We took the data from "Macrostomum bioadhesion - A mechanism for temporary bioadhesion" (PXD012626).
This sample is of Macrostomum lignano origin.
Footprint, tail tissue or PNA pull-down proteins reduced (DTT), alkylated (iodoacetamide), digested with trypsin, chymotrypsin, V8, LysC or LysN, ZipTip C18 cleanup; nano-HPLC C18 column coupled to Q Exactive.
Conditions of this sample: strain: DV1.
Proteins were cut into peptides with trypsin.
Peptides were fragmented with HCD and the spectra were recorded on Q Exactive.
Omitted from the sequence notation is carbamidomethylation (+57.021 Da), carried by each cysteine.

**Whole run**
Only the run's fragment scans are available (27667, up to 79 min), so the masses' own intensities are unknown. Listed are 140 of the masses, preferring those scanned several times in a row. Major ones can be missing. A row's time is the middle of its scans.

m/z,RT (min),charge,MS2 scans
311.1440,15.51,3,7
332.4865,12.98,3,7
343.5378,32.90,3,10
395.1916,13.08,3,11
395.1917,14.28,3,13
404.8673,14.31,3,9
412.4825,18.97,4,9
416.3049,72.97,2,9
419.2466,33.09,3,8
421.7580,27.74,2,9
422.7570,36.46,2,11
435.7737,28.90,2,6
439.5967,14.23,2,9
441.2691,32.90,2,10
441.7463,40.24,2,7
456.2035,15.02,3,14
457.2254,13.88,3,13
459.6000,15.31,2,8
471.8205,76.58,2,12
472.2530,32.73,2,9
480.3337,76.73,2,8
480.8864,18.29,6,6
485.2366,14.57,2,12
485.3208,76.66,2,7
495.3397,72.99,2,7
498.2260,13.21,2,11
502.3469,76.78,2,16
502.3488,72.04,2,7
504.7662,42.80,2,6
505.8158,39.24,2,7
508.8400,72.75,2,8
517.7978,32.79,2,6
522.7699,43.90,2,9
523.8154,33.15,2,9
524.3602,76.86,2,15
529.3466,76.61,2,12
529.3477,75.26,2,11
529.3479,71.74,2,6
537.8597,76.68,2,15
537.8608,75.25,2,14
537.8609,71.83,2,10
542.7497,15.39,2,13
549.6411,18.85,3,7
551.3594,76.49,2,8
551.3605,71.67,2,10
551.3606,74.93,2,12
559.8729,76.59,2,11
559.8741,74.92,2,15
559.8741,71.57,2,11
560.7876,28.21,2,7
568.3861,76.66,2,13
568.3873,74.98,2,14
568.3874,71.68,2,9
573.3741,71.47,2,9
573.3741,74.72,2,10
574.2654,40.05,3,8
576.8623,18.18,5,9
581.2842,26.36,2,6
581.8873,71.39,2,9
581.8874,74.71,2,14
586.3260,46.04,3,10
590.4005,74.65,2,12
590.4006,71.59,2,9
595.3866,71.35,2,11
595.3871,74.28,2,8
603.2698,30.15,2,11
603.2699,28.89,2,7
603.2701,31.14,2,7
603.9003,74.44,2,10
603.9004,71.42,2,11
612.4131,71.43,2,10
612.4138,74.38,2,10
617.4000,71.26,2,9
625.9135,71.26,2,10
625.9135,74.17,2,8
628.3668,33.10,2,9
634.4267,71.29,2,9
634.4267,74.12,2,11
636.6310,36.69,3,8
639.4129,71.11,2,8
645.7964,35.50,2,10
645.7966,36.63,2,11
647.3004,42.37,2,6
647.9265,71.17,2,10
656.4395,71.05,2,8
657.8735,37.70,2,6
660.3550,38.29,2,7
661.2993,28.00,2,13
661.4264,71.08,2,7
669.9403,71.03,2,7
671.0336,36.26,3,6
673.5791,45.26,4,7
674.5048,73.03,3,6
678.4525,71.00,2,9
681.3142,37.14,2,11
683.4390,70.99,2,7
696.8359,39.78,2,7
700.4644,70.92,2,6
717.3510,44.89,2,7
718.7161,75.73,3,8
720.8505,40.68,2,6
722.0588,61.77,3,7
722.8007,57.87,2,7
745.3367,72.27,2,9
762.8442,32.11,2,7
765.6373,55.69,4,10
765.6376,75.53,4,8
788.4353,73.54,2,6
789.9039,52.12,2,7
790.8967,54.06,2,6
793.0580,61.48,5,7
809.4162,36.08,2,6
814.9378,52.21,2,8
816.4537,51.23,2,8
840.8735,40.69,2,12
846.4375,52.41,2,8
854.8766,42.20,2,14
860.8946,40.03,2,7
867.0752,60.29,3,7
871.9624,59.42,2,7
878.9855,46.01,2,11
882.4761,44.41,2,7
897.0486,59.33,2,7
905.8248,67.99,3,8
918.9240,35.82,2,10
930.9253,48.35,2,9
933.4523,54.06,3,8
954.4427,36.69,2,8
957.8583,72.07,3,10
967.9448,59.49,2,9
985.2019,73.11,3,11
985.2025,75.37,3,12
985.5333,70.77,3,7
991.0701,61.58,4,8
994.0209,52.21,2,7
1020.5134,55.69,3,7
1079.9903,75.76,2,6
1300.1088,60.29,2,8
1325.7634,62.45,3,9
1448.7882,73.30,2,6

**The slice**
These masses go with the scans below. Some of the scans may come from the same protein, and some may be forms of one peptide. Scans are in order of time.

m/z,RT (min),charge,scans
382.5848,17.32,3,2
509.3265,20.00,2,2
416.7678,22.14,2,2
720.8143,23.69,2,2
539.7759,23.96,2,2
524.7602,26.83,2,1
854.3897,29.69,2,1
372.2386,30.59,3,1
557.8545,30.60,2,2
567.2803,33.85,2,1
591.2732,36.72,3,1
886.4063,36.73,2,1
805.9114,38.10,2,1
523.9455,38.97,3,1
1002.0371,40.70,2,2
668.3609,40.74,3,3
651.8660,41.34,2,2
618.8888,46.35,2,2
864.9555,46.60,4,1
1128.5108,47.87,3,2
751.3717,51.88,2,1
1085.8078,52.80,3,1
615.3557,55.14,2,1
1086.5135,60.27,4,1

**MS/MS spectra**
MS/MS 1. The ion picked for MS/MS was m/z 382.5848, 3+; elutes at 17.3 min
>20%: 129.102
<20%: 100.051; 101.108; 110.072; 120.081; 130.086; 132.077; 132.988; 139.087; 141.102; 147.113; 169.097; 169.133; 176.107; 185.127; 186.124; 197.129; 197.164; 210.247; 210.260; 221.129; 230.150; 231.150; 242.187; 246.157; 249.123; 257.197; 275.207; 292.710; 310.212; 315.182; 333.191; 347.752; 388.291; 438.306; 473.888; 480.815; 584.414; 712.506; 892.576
Peak assignments:
mz,ion
101.108,imm. K
120.081,imm. F
129.102,y1-H2O
130.086,y1-NH3
147.113,y1
169.097,b2-NH3
186.124,b2
257.197,y2-H2O
275.207,y2
292.710,y5++
310.212,int. PVL
315.182,b3-H2O
333.191,b3
388.291,y3
438.306,int. KPVL
480.815,y8++
584.414,y5
712.506,y6
Proposed peptides:
- GKFTKPVLKK [0.99]
Source protein: Troponin I (A0A1I8G0Y2)

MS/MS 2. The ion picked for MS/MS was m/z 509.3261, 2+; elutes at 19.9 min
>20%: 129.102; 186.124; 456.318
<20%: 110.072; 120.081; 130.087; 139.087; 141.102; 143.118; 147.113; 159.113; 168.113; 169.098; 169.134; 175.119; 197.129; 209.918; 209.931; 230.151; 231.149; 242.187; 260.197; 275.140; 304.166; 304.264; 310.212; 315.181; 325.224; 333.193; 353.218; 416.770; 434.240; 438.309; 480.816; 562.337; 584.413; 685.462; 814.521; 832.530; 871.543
Compared with scan 1, the neutral mass is about 128.09 Da lighter. Recurring here: scan 1's b2, b3 and y1. Moved by the same mass, divided by the ion's charge: scan 1's y3 to 260.197 (y2 here), y5 to 456.318 (y4 here), y6 to 584.413 (y5 here), y8++ to 416.770 (y7++ here).
Peak assignments:
mz,ion
120.081,imm. F
129.102,y1-H2O
130.087,y1-NH3
147.113,y1
168.113,b2-H2O
169.098,b2-NH3
169.134,int. PV-CO
186.124,b2
197.129,int. PV
230.151,int. TK
242.187,y2-H2O
260.197,y2
310.212,int. PVL
315.181,b3-H2O
325.224,int. KPV
333.193,b3
416.770,y7++
434.240,b4
438.309,y4-H2O
456.318,y4
480.816,y8++
562.337,b5
584.413,y5
685.462,y6
814.521,y7-H2O
832.530,y7
871.543,b8
Proposed peptides:
- GKFTKPVLK [0.99]
Source protein: Troponin I (A0A1I8G0Y2)

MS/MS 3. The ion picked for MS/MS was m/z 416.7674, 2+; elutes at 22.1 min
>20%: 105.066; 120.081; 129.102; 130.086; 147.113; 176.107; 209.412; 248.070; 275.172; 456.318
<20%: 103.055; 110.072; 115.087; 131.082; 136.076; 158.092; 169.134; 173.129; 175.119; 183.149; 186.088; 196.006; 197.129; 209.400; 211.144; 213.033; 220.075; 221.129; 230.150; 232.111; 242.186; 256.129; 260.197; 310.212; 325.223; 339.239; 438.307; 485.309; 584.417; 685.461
Against scan 2, this peptide measures about 185.12 Da lighter. Shared peaks include that scan's y1, y2, y4, y5 and y6.
Peak assignments:
mz,ion
120.081,imm. F
129.102,y1-H2O
130.086,y1-NH3
147.113,y1
221.129,a2
242.186,y2-H2O
260.197,y2
310.212,int. PVL
325.223,int. KPV
438.307,y4-H2O
456.318,y4
584.417,y5
685.461,y6
Proposed peptides:
- FTKPVLK [0.99]
Source protein: Troponin I (A0A1I8G0Y2)

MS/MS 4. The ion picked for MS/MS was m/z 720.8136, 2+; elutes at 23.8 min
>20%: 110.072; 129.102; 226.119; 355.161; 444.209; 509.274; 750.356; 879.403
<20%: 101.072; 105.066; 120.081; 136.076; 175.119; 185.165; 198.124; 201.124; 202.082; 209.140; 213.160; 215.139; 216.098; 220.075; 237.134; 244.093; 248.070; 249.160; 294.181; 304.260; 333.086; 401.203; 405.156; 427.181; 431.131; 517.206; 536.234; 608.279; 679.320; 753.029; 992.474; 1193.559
Peak assignments: -
Proposed peptides: unknown

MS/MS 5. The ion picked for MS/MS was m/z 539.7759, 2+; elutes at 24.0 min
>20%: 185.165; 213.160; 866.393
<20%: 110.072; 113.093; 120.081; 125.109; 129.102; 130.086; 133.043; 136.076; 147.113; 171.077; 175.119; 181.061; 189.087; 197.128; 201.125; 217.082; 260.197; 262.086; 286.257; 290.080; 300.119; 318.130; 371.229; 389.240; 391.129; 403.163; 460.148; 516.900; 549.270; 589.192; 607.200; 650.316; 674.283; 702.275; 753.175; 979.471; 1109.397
Peak assignments:
mz,ion
129.102,y1-H2O
130.086,y1-NH3
133.043,imm. C(cam)
147.113,y1
185.165,a2
189.087,int. SE-CO
201.125,int. LS
213.160,b2
217.082,int. SE
260.197,y2
262.086,int. TC
290.080,int. CE
300.119,int. SET-H2O
318.130,int. SET
371.229,y3-H2O
389.240,y3
391.129,int. ETC
403.163,int. CEI
549.270,y4
650.316,y5
866.393,y7
979.471,y8
Proposed peptides:
- VLSETCEIK [0.99]
Source protein: RNase H domain-containing protein (A0A1I8FVG9)

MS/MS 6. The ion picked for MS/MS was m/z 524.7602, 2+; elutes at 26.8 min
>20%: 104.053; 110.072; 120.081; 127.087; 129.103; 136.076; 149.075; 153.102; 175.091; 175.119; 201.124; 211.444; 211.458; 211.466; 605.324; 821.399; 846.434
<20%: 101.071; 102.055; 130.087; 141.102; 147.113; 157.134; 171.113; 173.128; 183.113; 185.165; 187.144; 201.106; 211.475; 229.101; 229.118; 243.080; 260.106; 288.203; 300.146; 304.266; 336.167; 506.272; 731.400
Peak assignments: -
Proposed peptides: unknown

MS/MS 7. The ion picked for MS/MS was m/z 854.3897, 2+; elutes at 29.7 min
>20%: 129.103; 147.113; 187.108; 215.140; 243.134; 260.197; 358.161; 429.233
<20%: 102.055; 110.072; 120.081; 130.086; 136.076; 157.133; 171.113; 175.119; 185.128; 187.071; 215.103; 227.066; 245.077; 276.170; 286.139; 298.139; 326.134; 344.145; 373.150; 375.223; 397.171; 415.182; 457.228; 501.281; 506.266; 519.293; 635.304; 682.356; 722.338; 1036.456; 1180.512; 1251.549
Peak assignments:
mz,ion
102.055,imm. E
129.103,y1-H2O
130.086,y1-NH3
147.113,y1
171.113,int. VA
187.071,int. GE
187.108,int. DV-CO
215.103,int. DV
215.140,a2
227.066,int. ED-H2O
243.134,b2
245.077,int. ED
260.197,y2
286.139,int. DVA
326.134,int. EDV-H2O
344.145,int. EDV
358.161,b3
375.223,y3
415.182,int. EDVA
429.233,a4
457.228,b4
506.266,y4
635.304,y5
722.338,y6
1036.456,y9
1180.512,y11
1251.549,y12
Proposed peptides:
- IEDVAGSGEQSEMDIK [0.99]
Source protein: RNase H domain-containing protein (A0A1I8FVG9)

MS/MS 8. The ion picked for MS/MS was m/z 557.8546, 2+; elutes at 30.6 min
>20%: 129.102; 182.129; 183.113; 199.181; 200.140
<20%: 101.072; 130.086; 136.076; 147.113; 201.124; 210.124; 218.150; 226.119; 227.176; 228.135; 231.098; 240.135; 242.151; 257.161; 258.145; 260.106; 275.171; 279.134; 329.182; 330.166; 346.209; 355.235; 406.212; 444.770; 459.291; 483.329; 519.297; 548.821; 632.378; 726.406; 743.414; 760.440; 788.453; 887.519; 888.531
Peak assignments:
mz,ion
101.072,imm. Q
129.102,y1-H2O
130.086,y1-NH3
147.113,y1
199.181,a2
227.176,b2
257.161,y2-H2O
258.145,y2-NH3
275.171,y2
355.235,int. QLI
406.212,y3
444.770,y7++
483.329,b4
519.297,y4
632.378,y5
743.414,y6-NH3
760.440,y6
888.531,y7
Proposed peptides:
- LLKQLIMQK [0.99]
Source protein: Troponin I (A0A1I8G0Y2)

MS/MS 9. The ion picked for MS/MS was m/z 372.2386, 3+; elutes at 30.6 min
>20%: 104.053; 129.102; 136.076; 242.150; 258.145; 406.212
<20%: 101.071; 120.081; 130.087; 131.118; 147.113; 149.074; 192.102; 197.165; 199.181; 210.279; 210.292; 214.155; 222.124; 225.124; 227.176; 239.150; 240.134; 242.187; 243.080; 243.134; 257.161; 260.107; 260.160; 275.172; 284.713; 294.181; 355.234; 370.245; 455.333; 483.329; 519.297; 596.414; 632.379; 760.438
The same neutral mass as scan 8, at another charge and at about the same time. Shared peaks include that scan's b2, b4, y1, y2, y3, y4, y5 and y6.
Peak assignments:
mz,ion
101.071,imm. Q
104.053,imm. M
129.102,y1-H2O
130.087,y1-NH3
147.113,y1
199.181,a2
227.176,b2
257.161,y2-H2O
258.145,y2-NH3
275.172,y2
355.234,int. QLI
370.245,int. LKQ
406.212,y3
455.333,a4
483.329,b4
519.297,y4
596.414,b5
632.379,y5
760.438,y6
Proposed peptides:
- LLKQLIMQK [0.99]
Source protein: Troponin I (A0A1I8G0Y2)

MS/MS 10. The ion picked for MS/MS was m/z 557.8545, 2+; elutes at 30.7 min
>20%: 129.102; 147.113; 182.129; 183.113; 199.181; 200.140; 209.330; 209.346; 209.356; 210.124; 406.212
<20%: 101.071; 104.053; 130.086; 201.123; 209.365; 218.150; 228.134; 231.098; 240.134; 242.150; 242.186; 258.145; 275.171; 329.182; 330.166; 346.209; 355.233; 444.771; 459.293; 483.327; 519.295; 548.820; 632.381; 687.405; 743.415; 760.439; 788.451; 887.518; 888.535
The same precursor as scan 8 and at about the same time. The peaks in common include scan 8's y1, y2, y3, y4, y5, y6, y7 and y7++.
Peak assignments:
mz,ion
101.071,imm. Q
104.053,imm. M
129.102,y1-H2O
130.086,y1-NH3
147.113,y1
199.181,a2
258.145,y2-NH3
275.171,y2
355.233,int. QLI
406.212,y3
444.771,y7++
483.327,b4
519.295,y4
632.381,y5
743.415,y6-NH3
760.439,y6
888.535,y7
Proposed peptides:
- LLKQLIMQK [0.99]
Source protein: Troponin I (A0A1I8G0Y2)

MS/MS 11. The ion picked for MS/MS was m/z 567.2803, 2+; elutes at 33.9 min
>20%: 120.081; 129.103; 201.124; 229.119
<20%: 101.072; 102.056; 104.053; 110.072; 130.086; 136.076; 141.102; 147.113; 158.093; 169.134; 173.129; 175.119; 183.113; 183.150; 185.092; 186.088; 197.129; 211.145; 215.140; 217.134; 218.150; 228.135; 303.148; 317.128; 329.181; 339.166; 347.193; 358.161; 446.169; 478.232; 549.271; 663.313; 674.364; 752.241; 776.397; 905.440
Peak assignments:
mz,ion
102.056,imm. E
104.053,imm. M
129.103,y1-H2O
130.086,y1-NH3
147.113,y1
158.093,int. NA-CO
186.088,int. NA
201.124,a2
218.150,y2
228.135,int. IN
229.119,b2
317.128,int. NAM
329.181,y3-H2O
347.193,y3
358.161,b3
446.169,int. NAME
478.232,y4
549.271,y5
663.313,y6
776.397,y7
905.440,y8
Proposed peptides:
- DLEINAMEAK [0.99]
Source protein: Troponin I (A0A1I8G0Y2)

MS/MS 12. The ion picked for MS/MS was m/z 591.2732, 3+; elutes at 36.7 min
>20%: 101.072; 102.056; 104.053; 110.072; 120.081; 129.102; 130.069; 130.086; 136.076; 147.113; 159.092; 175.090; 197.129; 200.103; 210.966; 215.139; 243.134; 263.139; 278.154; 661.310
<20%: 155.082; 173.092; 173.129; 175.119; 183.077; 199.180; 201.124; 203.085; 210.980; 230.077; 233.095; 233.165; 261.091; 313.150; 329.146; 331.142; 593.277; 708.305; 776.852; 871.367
Peak assignments:
mz,ion
101.072,imm. Q
102.056,imm. E
104.053,imm. M
129.102,y1-H2O
130.086,y1-NH3
136.076,imm. Y
147.113,y1
159.092,imm. W
175.090,a2
203.085,b2
278.154,y2
331.142,b3
593.277,y4
708.305,y5
776.852,y12-NH3++
871.367,y6
Proposed peptides:
- MAQLEAEKYDWEMK [0.99]
Source protein: Troponin I (A0A1I8G0Y2)

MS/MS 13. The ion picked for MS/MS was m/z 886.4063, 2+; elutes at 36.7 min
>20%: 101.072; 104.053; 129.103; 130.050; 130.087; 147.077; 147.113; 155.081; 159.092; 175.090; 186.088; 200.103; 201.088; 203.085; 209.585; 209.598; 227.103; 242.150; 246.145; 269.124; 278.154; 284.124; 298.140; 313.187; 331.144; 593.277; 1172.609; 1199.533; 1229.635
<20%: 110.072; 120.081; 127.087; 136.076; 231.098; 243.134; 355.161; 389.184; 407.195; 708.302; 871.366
The same neutral mass as scan 12, in a different charge state and at about the same time. Shared peaks include scan 12's b2, b3, y1, y2, y4, y5 and y6.
Peak assignments:
mz,ion
101.072,imm. Q
104.053,imm. M
129.103,y1-H2O
130.087,y1-NH3
136.076,imm. Y
147.113,y1
159.092,imm. W
175.090,a2
203.085,b2
278.154,y2
313.187,int. AQL
331.144,b3
389.184,y3-H2O
407.195,y3
593.277,y4
708.302,y5
871.366,y6
1199.533,y9
Proposed peptides:
- MAQLEAEKYDWEMK [0.99]
Source protein: Troponin I (A0A1I8G0Y2)

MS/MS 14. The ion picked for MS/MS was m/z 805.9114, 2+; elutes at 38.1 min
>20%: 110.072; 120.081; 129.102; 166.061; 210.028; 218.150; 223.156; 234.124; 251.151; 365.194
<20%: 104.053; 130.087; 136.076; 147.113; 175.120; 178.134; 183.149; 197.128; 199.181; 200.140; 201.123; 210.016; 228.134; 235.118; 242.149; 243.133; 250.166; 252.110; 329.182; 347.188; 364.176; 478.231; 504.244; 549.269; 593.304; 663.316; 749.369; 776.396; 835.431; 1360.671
Against scan 11, this peptide measures about 477.26 Da heavier. The peaks in common include scan 11's y1, y2, y3, y4, y5, y6 and y7. Shifted by that mass: that scan's b3 to 835.431 (b7 here).
Peak assignments:
mz,ion
104.053,imm. M
110.072,imm. H
129.102,y1-H2O
130.087,y1-NH3
147.113,y1
200.140,y2-H2O
201.123,y2-NH3
218.150,y2
223.156,a2
228.134,int. NL
243.133,int. LE
251.151,b2
252.110,int. HN
329.182,y3-H2O
347.188,y3
365.194,b3
478.231,y4
549.269,y5
593.304,b5
663.316,y6
749.369,y13++
776.396,y7
835.431,b7
1360.671,y12
Proposed peptides:
- IHNLDLEINAMEAK [0.99]
Source protein: Troponin I (A0A1I8G0Y2)

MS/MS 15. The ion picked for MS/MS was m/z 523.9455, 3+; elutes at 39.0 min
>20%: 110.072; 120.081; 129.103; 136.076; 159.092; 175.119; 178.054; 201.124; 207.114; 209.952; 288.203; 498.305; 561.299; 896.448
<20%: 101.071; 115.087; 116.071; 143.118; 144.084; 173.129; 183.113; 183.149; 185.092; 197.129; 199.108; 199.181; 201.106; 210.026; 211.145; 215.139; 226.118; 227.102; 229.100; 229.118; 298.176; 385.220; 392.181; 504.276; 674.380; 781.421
Peak assignments:
mz,ion
175.119,y1
201.124,a2
229.118,b2
288.203,y2
385.220,b3
498.305,b4
504.276,y4
561.299,y5
674.380,y6
781.421,b7
896.448,b8
Proposed peptides:
- DIRLPEGDIGSEIR [0.99]
Source protein: Eukaryotic translation initiation factor 5A (A0A1I8HX51)

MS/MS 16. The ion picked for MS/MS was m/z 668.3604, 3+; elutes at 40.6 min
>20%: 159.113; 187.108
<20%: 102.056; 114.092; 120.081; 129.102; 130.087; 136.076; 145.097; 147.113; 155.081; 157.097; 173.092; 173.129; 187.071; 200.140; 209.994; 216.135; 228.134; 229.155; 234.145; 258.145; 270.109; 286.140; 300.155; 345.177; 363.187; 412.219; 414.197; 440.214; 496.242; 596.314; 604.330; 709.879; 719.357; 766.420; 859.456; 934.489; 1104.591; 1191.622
Peak assignments:
mz,ion
102.056,imm. E
129.102,y1-H2O
130.087,y1-NH3
147.113,y1
157.097,int. VG
159.113,a2
173.092,y3-H2O++
187.071,int. GE
187.108,b2
200.140,int. LN-CO
216.135,y2-H2O
228.134,int. LN
234.145,y2
258.145,int. ISG
286.140,int. VGE
300.155,int. GEL
345.177,y3-H2O
363.187,y3
414.197,int. GELN
596.314,y11++
604.330,y5
709.879,y13++
719.357,y6
766.420,y14++
859.456,y16++
934.489,y8
1104.591,y10
1191.622,y11
Proposed peptides:
- SVVGELNISGLSKDQLESK [0.99]
Source protein: Troponin I (A0A1I8G0Y2)

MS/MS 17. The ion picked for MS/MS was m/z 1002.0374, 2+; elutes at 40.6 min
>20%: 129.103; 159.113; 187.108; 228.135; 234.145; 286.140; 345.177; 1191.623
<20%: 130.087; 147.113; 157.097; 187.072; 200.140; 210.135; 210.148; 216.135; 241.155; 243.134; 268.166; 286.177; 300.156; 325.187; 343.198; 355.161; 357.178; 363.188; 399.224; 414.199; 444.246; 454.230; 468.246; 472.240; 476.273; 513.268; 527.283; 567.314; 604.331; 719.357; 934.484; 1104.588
Same neutral mass as scan 16, at another charge and at about the same time. Recurring here: that scan's y1, y2, y3, y5, y6, y8, y10 and y11.
Peak assignments:
mz,ion
129.103,y1-H2O
130.087,y1-NH3
147.113,y1
157.097,int. VG
159.113,a2
187.072,int. GE
187.108,b2
200.140,int. LN-CO
216.135,y2-H2O
228.135,int. LN
234.145,y2
243.134,int. EL
268.166,b3-H2O
286.140,int. VGE
286.177,b3
300.156,int. GEL
325.187,b4-H2O
343.198,b4
345.177,y3-H2O
357.178,int. ELN
363.188,y3
399.224,int. VGEL
414.199,int. GELN
444.246,a5
454.230,b5-H2O
472.240,b5
476.273,y4
567.314,b6-H2O
604.331,y5
719.357,y6
934.484,y8
1104.588,y10
1191.623,y11
Proposed peptides:
- SVVGELNISGLSKDQLESK [0.99]
Source protein: Troponin I (A0A1I8G0Y2)

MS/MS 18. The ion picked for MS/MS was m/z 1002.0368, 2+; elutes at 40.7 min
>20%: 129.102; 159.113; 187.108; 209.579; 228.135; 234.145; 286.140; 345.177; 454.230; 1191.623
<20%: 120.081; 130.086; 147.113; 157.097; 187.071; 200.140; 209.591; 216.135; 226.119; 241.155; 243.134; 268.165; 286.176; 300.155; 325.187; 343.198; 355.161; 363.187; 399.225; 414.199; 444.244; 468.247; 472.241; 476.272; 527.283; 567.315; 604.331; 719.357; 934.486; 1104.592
Same neutral mass as scan 16, in a different charge state and at about the same time. Recurring here: that scan's y1, y2, y3, y5, y6, y8, y10 and y11.
Peak assignments:
mz,ion
129.102,y1-H2O
130.086,y1-NH3
147.113,y1
157.097,int. VG
159.113,a2
187.071,int. GE
187.108,b2
200.140,int. LN-CO
216.135,y2-H2O
228.135,int. LN
234.145,y2
243.134,int. EL
268.165,b3-H2O
286.140,int. VGE
286.176,b3
300.155,int. GEL
325.187,b4-H2O
343.198,b4
345.177,y3-H2O
363.187,y3
399.225,int. VGEL
414.199,int. GELN
444.244,a5
454.230,b5-H2O
472.241,b5
476.272,y4
567.315,b6-H2O
604.331,y5
719.357,y6
934.486,y8
1104.592,y10
1191.623,y11
Proposed peptides:
- SVVGELNISGLSKDQLESK [0.99]
Source protein: Troponin I (A0A1I8G0Y2)

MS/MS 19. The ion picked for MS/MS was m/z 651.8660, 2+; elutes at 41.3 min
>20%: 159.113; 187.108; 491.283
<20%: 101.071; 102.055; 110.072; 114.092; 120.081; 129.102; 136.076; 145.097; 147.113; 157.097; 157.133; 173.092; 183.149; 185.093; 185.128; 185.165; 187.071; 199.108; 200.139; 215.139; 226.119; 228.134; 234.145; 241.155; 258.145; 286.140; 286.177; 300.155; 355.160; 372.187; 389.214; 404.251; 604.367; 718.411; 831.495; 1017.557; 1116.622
Relative to scan 18, the neutral mass is about 700.34 Da lighter. Recurring here: scan 18's b2, b3, y1 and y2. Shifted by that mass: that scan's y10 to 404.251 (y4 here), y11 to 491.283 (y5 here).
Peak assignments:
mz,ion
102.055,imm. E
129.102,y1-H2O
147.113,y1
157.097,int. VG
159.113,a2
187.071,int. GE
187.108,b2
200.139,int. LN-CO
228.134,int. LN
234.145,y2
258.145,int. ISG
286.140,int. VGE
286.177,b3
300.155,int. GEL
372.187,int. NISG
404.251,y4
491.283,y5
604.367,y6
718.411,y7
831.495,y8
1017.557,y10
1116.622,y11
Proposed peptides:
- SVVGELNISGLSK [0.99]
Source protein: Troponin I (A0A1I8G0Y2)

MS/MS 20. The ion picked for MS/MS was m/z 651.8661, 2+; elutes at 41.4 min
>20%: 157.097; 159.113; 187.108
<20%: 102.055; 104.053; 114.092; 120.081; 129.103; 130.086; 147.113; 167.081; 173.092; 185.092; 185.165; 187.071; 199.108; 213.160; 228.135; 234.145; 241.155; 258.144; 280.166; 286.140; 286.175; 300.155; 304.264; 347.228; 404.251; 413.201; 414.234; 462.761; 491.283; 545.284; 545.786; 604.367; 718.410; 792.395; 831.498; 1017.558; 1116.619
The same precursor as scan 19 and at about the same time. Recurring here: scan 19's y2, y4, y5, y6, y7, y8, y10 and y11.
Peak assignments:
mz,ion
102.055,imm. E
129.103,y1-H2O
130.086,y1-NH3
147.113,y1
157.097,int. VG
159.113,a2
187.071,int. GE
187.108,b2
228.135,int. LN
234.145,y2
258.144,int. ISG
286.140,int. VGE
286.175,b3
300.155,int. GEL
347.228,y3
404.251,y4
491.283,y5
604.367,y6
718.410,y7
831.498,y8
1017.558,y10
1116.619,y11
Proposed peptides:
- SVVGELNISGLSK [0.99]
Source protein: Troponin I (A0A1I8G0Y2)

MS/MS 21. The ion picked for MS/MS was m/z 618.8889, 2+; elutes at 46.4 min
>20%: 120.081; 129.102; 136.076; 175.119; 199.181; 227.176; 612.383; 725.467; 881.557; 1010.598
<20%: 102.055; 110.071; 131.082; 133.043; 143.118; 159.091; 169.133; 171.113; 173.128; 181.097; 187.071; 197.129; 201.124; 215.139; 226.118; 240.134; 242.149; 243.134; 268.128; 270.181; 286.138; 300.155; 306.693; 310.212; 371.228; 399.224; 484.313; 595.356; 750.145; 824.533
Peak assignments:
mz,ion
102.055,imm. E
169.133,int. PV-CO
175.119,y1
187.071,int. EG
197.129,int. PV
199.181,a2
215.139,int. LE-CO
227.176,b2
242.149,int. IQ
243.134,int. LE
268.128,int. EGV-H2O
270.181,int. GVI
286.138,int. EGV
300.155,int. LEG
306.693,y5++
310.212,int. VIP
399.224,int. LEGV
595.356,y5-NH3
612.383,y5
725.467,y6
824.533,y7
881.557,y8
1010.598,y9
Proposed peptides:
- LLEGVIPVIQR [0.99]
Source protein: GLOBIN domain-containing protein (A0A1I8I8W0)

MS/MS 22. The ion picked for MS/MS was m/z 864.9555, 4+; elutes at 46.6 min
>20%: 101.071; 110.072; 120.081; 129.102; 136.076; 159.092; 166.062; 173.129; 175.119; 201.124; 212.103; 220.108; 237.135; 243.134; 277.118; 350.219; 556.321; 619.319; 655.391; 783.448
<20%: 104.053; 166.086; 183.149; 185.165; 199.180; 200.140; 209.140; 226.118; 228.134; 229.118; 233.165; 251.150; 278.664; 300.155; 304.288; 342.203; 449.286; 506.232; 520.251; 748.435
Peak assignments:
mz,ion
101.071,imm. Q
104.053,imm. M
110.072,imm. H
120.081,imm. F
136.076,imm. Y
173.129,int. IS-CO
175.119,y1
200.140,int. QV-CO
201.124,int. IS
209.140,a2
212.103,int. PN
228.134,int. QV
229.118,int. ID
237.135,b2
251.150,int. HL
278.664,y5++
300.155,int. AID
342.203,int. IDI
350.219,b3
449.286,b4
556.321,y5
655.391,y6
748.435,b7
783.448,y7
Proposed peptides:
- VHLVAIDIFTNKKYEDISPSSANMQVPNVAR [0.90]
Source protein: Eukaryotic translation initiation factor 5A (A0A1I8HX51)

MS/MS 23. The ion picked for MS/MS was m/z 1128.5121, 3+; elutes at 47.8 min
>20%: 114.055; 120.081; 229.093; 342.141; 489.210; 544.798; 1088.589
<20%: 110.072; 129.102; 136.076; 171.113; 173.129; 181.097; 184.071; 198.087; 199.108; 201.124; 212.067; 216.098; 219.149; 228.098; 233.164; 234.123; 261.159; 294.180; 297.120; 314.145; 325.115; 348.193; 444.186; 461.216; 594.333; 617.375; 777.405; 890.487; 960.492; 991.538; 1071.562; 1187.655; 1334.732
Peak assignments:
mz,ion
110.072,imm. H
114.055,b1
120.081,imm. F
129.102,y1-H2O
136.076,imm. Y
171.113,int. PT-CO
173.129,int. SL-CO
181.097,int. PT-H2O
198.087,int. GAS-H2O
199.108,int. PT
201.124,int. SL
216.098,int. GAS
228.098,b2
229.093,int. NN
233.164,int. LF-CO
261.159,int. LF
314.145,a3
325.115,b3-NH3
342.141,b3
348.193,int. SLF
461.216,a4
489.210,b4
544.798,y9++
594.333,y10++
617.375,y5
777.405,y6
890.487,y7
991.538,y8
1071.562,y9-NH3
1088.589,y9
1187.655,y10
1334.732,y11
Proposed peptides:
- (ac)-ANNFDDDNEYHSADAGASLFVPTICSNLRK [0.90]
Source protein: Eukaryotic translation initiation factor 5A (A0A1I8HX51)

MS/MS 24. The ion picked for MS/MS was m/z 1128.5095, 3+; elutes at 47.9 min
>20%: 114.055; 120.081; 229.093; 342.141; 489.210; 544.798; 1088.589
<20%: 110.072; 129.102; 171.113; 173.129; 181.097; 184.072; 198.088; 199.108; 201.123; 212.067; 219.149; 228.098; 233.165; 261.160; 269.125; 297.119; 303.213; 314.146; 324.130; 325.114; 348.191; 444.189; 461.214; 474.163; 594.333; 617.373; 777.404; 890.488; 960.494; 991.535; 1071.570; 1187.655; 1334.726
Same precursor as scan 23 and at about the same time. The peaks in common include scan 23's y6, y7, y8, y9, y9++, y10, y10++ and y11.
Peak assignments:
mz,ion
110.072,imm. H
114.055,b1
120.081,imm. F
129.102,y1-H2O
171.113,int. PT-CO
173.129,int. SL-CO
181.097,int. PT-H2O
199.108,int. PT
201.123,int. SL
228.098,b2
229.093,int. NN
233.165,int. LF-CO
261.160,int. LF
303.213,y2
314.146,a3
324.130,b3-H2O
325.114,b3-NH3
342.141,b3
348.191,int. SLF
461.214,a4
489.210,b4
544.798,y9++
594.333,y10++
617.373,y5
777.404,y6
890.488,y7
991.535,y8
1071.570,y9-NH3
1088.589,y9
1187.655,y10
1334.726,y11
Proposed peptides:
- (ac)-ANNFDDDNEYHSADAGASLFVPTICSNLRK [0.90]
Source protein: Eukaryotic translation initiation factor 5A (A0A1I8HX51)

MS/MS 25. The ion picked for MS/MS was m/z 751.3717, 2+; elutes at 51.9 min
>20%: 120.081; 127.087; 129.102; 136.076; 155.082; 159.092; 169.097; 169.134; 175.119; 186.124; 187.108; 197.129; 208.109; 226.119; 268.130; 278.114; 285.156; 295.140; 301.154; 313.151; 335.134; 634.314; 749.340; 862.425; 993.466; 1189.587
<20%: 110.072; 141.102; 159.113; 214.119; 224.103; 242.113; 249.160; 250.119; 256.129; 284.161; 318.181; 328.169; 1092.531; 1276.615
Peak assignments:
mz,ion
127.087,a2
141.102,int. PA-CO
155.082,b2
159.092,imm. W
169.097,int. PA
169.134,int. PV-CO
175.119,y1
197.129,int. PV
208.109,b3-H2O
226.119,b3
256.129,int. PAS
284.161,int. SPV
285.156,a4
295.140,b4-H2O
313.151,b4
328.169,int. PVM
634.314,y4
749.340,y5
862.425,y6
993.466,y7
1092.531,y8
1189.587,y9
1276.615,y10
Proposed peptides:
- GPASPVMIDWLCR [0.99]
Source protein: Uncharacterized protein (BOX15_Mlig014741g1, A0A267E3X1)

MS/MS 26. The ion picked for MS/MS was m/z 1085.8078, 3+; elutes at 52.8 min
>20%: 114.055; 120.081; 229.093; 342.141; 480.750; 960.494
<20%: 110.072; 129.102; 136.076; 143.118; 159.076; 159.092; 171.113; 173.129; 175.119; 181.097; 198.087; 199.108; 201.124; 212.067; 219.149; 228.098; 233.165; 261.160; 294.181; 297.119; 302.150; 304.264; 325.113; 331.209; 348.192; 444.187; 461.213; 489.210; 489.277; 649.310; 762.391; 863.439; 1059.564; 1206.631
Against scan 24, this peptide measures about 128.11 Da lighter. Shared peaks include scan 24's b1, b2, b3 and b4. Shifted by that mass: that scan's y5 to 489.277 (y4 here), y6 to 649.310 (y5 here), y7 to 762.391 (y6 here), y8 to 863.439 (y7 here), y9 to 960.494 (y8 here).
Peak assignments:
mz,ion
110.072,imm. H
114.055,b1
120.081,imm. F
136.076,imm. Y
159.076,int. SA
171.113,int. PT-CO
173.129,int. SL-CO
175.119,y1
181.097,int. PT-H2O
199.108,int. PT
201.124,int. SL
228.098,b2
229.093,int. NN
233.165,int. LF-CO
261.160,int. LF
325.113,b3-NH3
342.141,b3
348.192,int. SLF
461.213,a4
480.750,y8++
489.210,b4
489.277,y4
649.310,y5
762.391,y6
863.439,y7
960.494,y8
1059.564,y9
1206.631,y10
Proposed peptides:
- (ac)-ANNFDDDNEYHSADAGASLFVPTICSNLR [0.90]
Source protein: Eukaryotic translation initiation factor 5A (A0A1I8HX51)

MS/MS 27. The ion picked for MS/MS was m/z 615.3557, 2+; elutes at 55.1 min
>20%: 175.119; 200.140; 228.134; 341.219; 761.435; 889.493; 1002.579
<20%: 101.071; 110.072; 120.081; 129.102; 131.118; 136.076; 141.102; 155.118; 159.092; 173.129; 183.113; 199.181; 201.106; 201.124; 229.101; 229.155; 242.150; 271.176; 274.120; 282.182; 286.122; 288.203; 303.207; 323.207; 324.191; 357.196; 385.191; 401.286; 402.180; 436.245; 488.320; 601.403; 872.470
Peak assignments:
mz,ion
101.071,imm. Q
173.129,int. LS-CO
175.119,y1
183.113,int. LS-H2O
200.140,a2
201.124,int. LS
228.134,b2
242.150,int. LQ
271.176,y2-NH3
274.120,int. CL
288.203,y2
323.207,b3-H2O
324.191,b3-NH3
341.219,b3
401.286,y3
402.180,int. LQC
436.245,y7-H2O++
488.320,y4
601.403,y5
761.435,y6
872.470,y7-NH3
889.493,y7
1002.579,y8
Proposed peptides:
- NLLQCLSILR [0.99]
Source protein: SH3 domain-containing protein (A0A1I8IFY9)

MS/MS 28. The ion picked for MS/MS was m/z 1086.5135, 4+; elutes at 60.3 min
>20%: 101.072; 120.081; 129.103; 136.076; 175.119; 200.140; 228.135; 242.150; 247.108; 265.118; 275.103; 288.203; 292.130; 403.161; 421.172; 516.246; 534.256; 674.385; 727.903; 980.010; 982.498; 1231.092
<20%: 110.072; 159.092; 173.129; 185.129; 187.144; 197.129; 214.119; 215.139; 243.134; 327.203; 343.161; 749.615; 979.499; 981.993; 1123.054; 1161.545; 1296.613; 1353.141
Peak assignments:
mz,ion
101.072,imm. Q
120.081,imm. F
136.076,imm. Y
175.119,y1
200.140,int. NI-CO
214.119,int. VN
215.139,int. LE-CO
228.135,int. NI
242.150,int. QL
243.134,int. LE
265.118,a2
275.103,b2-H2O
288.203,y2
292.130,int. YQ
327.203,int. LVN
343.161,int. GDIG
403.161,b3-H2O
421.172,b3
516.246,b4-H2O
534.256,b4
674.385,y6
727.903,y13++
979.499,y17++
1161.545,y31+++
1231.092,y22++
1296.613,y23++
1353.141,y24++
Proposed peptides:
- EYQLVNISDEGFLELMSEN(deam)GDMKEDIRLPEGDIGSEIR isolated at M+1 [0.90]
Source protein: Eukaryotic translation initiation factor 5A (A0A1I8HX51)

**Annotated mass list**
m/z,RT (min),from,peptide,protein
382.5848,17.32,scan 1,GKFTKPVLKK,Troponin I (A0A1I8G0Y2)
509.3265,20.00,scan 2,GKFTKPVLK,Troponin I (A0A1I8G0Y2)
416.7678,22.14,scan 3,FTKPVLK,Troponin I (A0A1I8G0Y2)
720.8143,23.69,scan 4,no label,-
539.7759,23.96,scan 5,VLSETCEIK,RNase H domain-containing protein (A0A1I8FVG9)
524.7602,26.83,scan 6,no label,-
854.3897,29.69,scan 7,IEDVAGSGEQSEMDIK,RNase H domain-containing protein (A0A1I8FVG9)
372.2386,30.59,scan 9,LLKQLIMQK,Troponin I (A0A1I8G0Y2)
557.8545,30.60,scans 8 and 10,LLKQLIMQK,Troponin I (A0A1I8G0Y2)
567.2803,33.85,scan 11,DLEINAMEAK,Troponin I (A0A1I8G0Y2)
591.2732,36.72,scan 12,MAQLEAEKYDWEMK,Troponin I (A0A1I8G0Y2)
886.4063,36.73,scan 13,MAQLEAEKYDWEMK,Troponin I (A0A1I8G0Y2)
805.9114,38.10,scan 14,IHNLDLEINAMEAK,Troponin I (A0A1I8G0Y2)
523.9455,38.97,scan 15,DIRLPEGDIGSEIR,Eukaryotic translation initiation factor 5A (A0A1I8HX51)
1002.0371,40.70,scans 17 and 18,SVVGELNISGLSKDQLESK,Troponin I (A0A1I8G0Y2)
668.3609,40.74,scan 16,SVVGELNISGLSKDQLESK,Troponin I (A0A1I8G0Y2)
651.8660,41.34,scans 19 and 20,SVVGELNISGLSK,Troponin I (A0A1I8G0Y2)
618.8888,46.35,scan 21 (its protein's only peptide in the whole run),LLEGVIPVIQR,GLOBIN domain-containing protein (A0A1I8I8W0) (rests on one peptide)
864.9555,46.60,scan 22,VHLVAIDIFTNKKYEDISPSSANMQVPNVAR,Eukaryotic translation initiation factor 5A (A0A1I8HX51)
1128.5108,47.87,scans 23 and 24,(ac)-ANNFDDDNEYHSADAGASLFVPTICSNLRK,Eukaryotic translation initiation factor 5A (A0A1I8HX51)
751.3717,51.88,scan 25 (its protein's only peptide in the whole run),GPASPVMIDWLCR,Uncharacterized protein (A0A267E3X1) (rests on one peptide)
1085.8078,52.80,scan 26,(ac)-ANNFDDDNEYHSADAGASLFVPTICSNLR,Eukaryotic translation initiation factor 5A (A0A1I8HX51)
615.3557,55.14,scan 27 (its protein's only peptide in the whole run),NLLQCLSILR,SH3 domain-containing protein (A0A1I8IFY9) (rests on one peptide)
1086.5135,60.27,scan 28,EYQLVNISDEGFLELMSEN(deam)GDMKEDIRLPEGDIGSEIR isolated at M+1,Eukaryotic translation initiation factor 5A (A0A1I8HX51)

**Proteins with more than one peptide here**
- Scans 1, 2, 3, 8, 9, 10, 11, 12, 13, 14, 16, 17, 18, 19 and 20: 9 peptides of Troponin I (A0A1I8G0Y2). These scans cover residues 150-158, 180-198, 206-233 and 239-248 of its 412 residues.
- Scans 5 and 7: 2 peptides of RNase H domain-containing protein (A0A1I8FVG9). These scans cover residues 1945-1960 and 1967-1975 of its 3935 residues.
- Scans 15, 22, 23, 24, 26 and 28: 5 peptides of Eukaryotic translation initiation factor 5A (A0A1I8HX51). These scans cover residues 2-31, 60-90 and 92-129 of its 163 residues.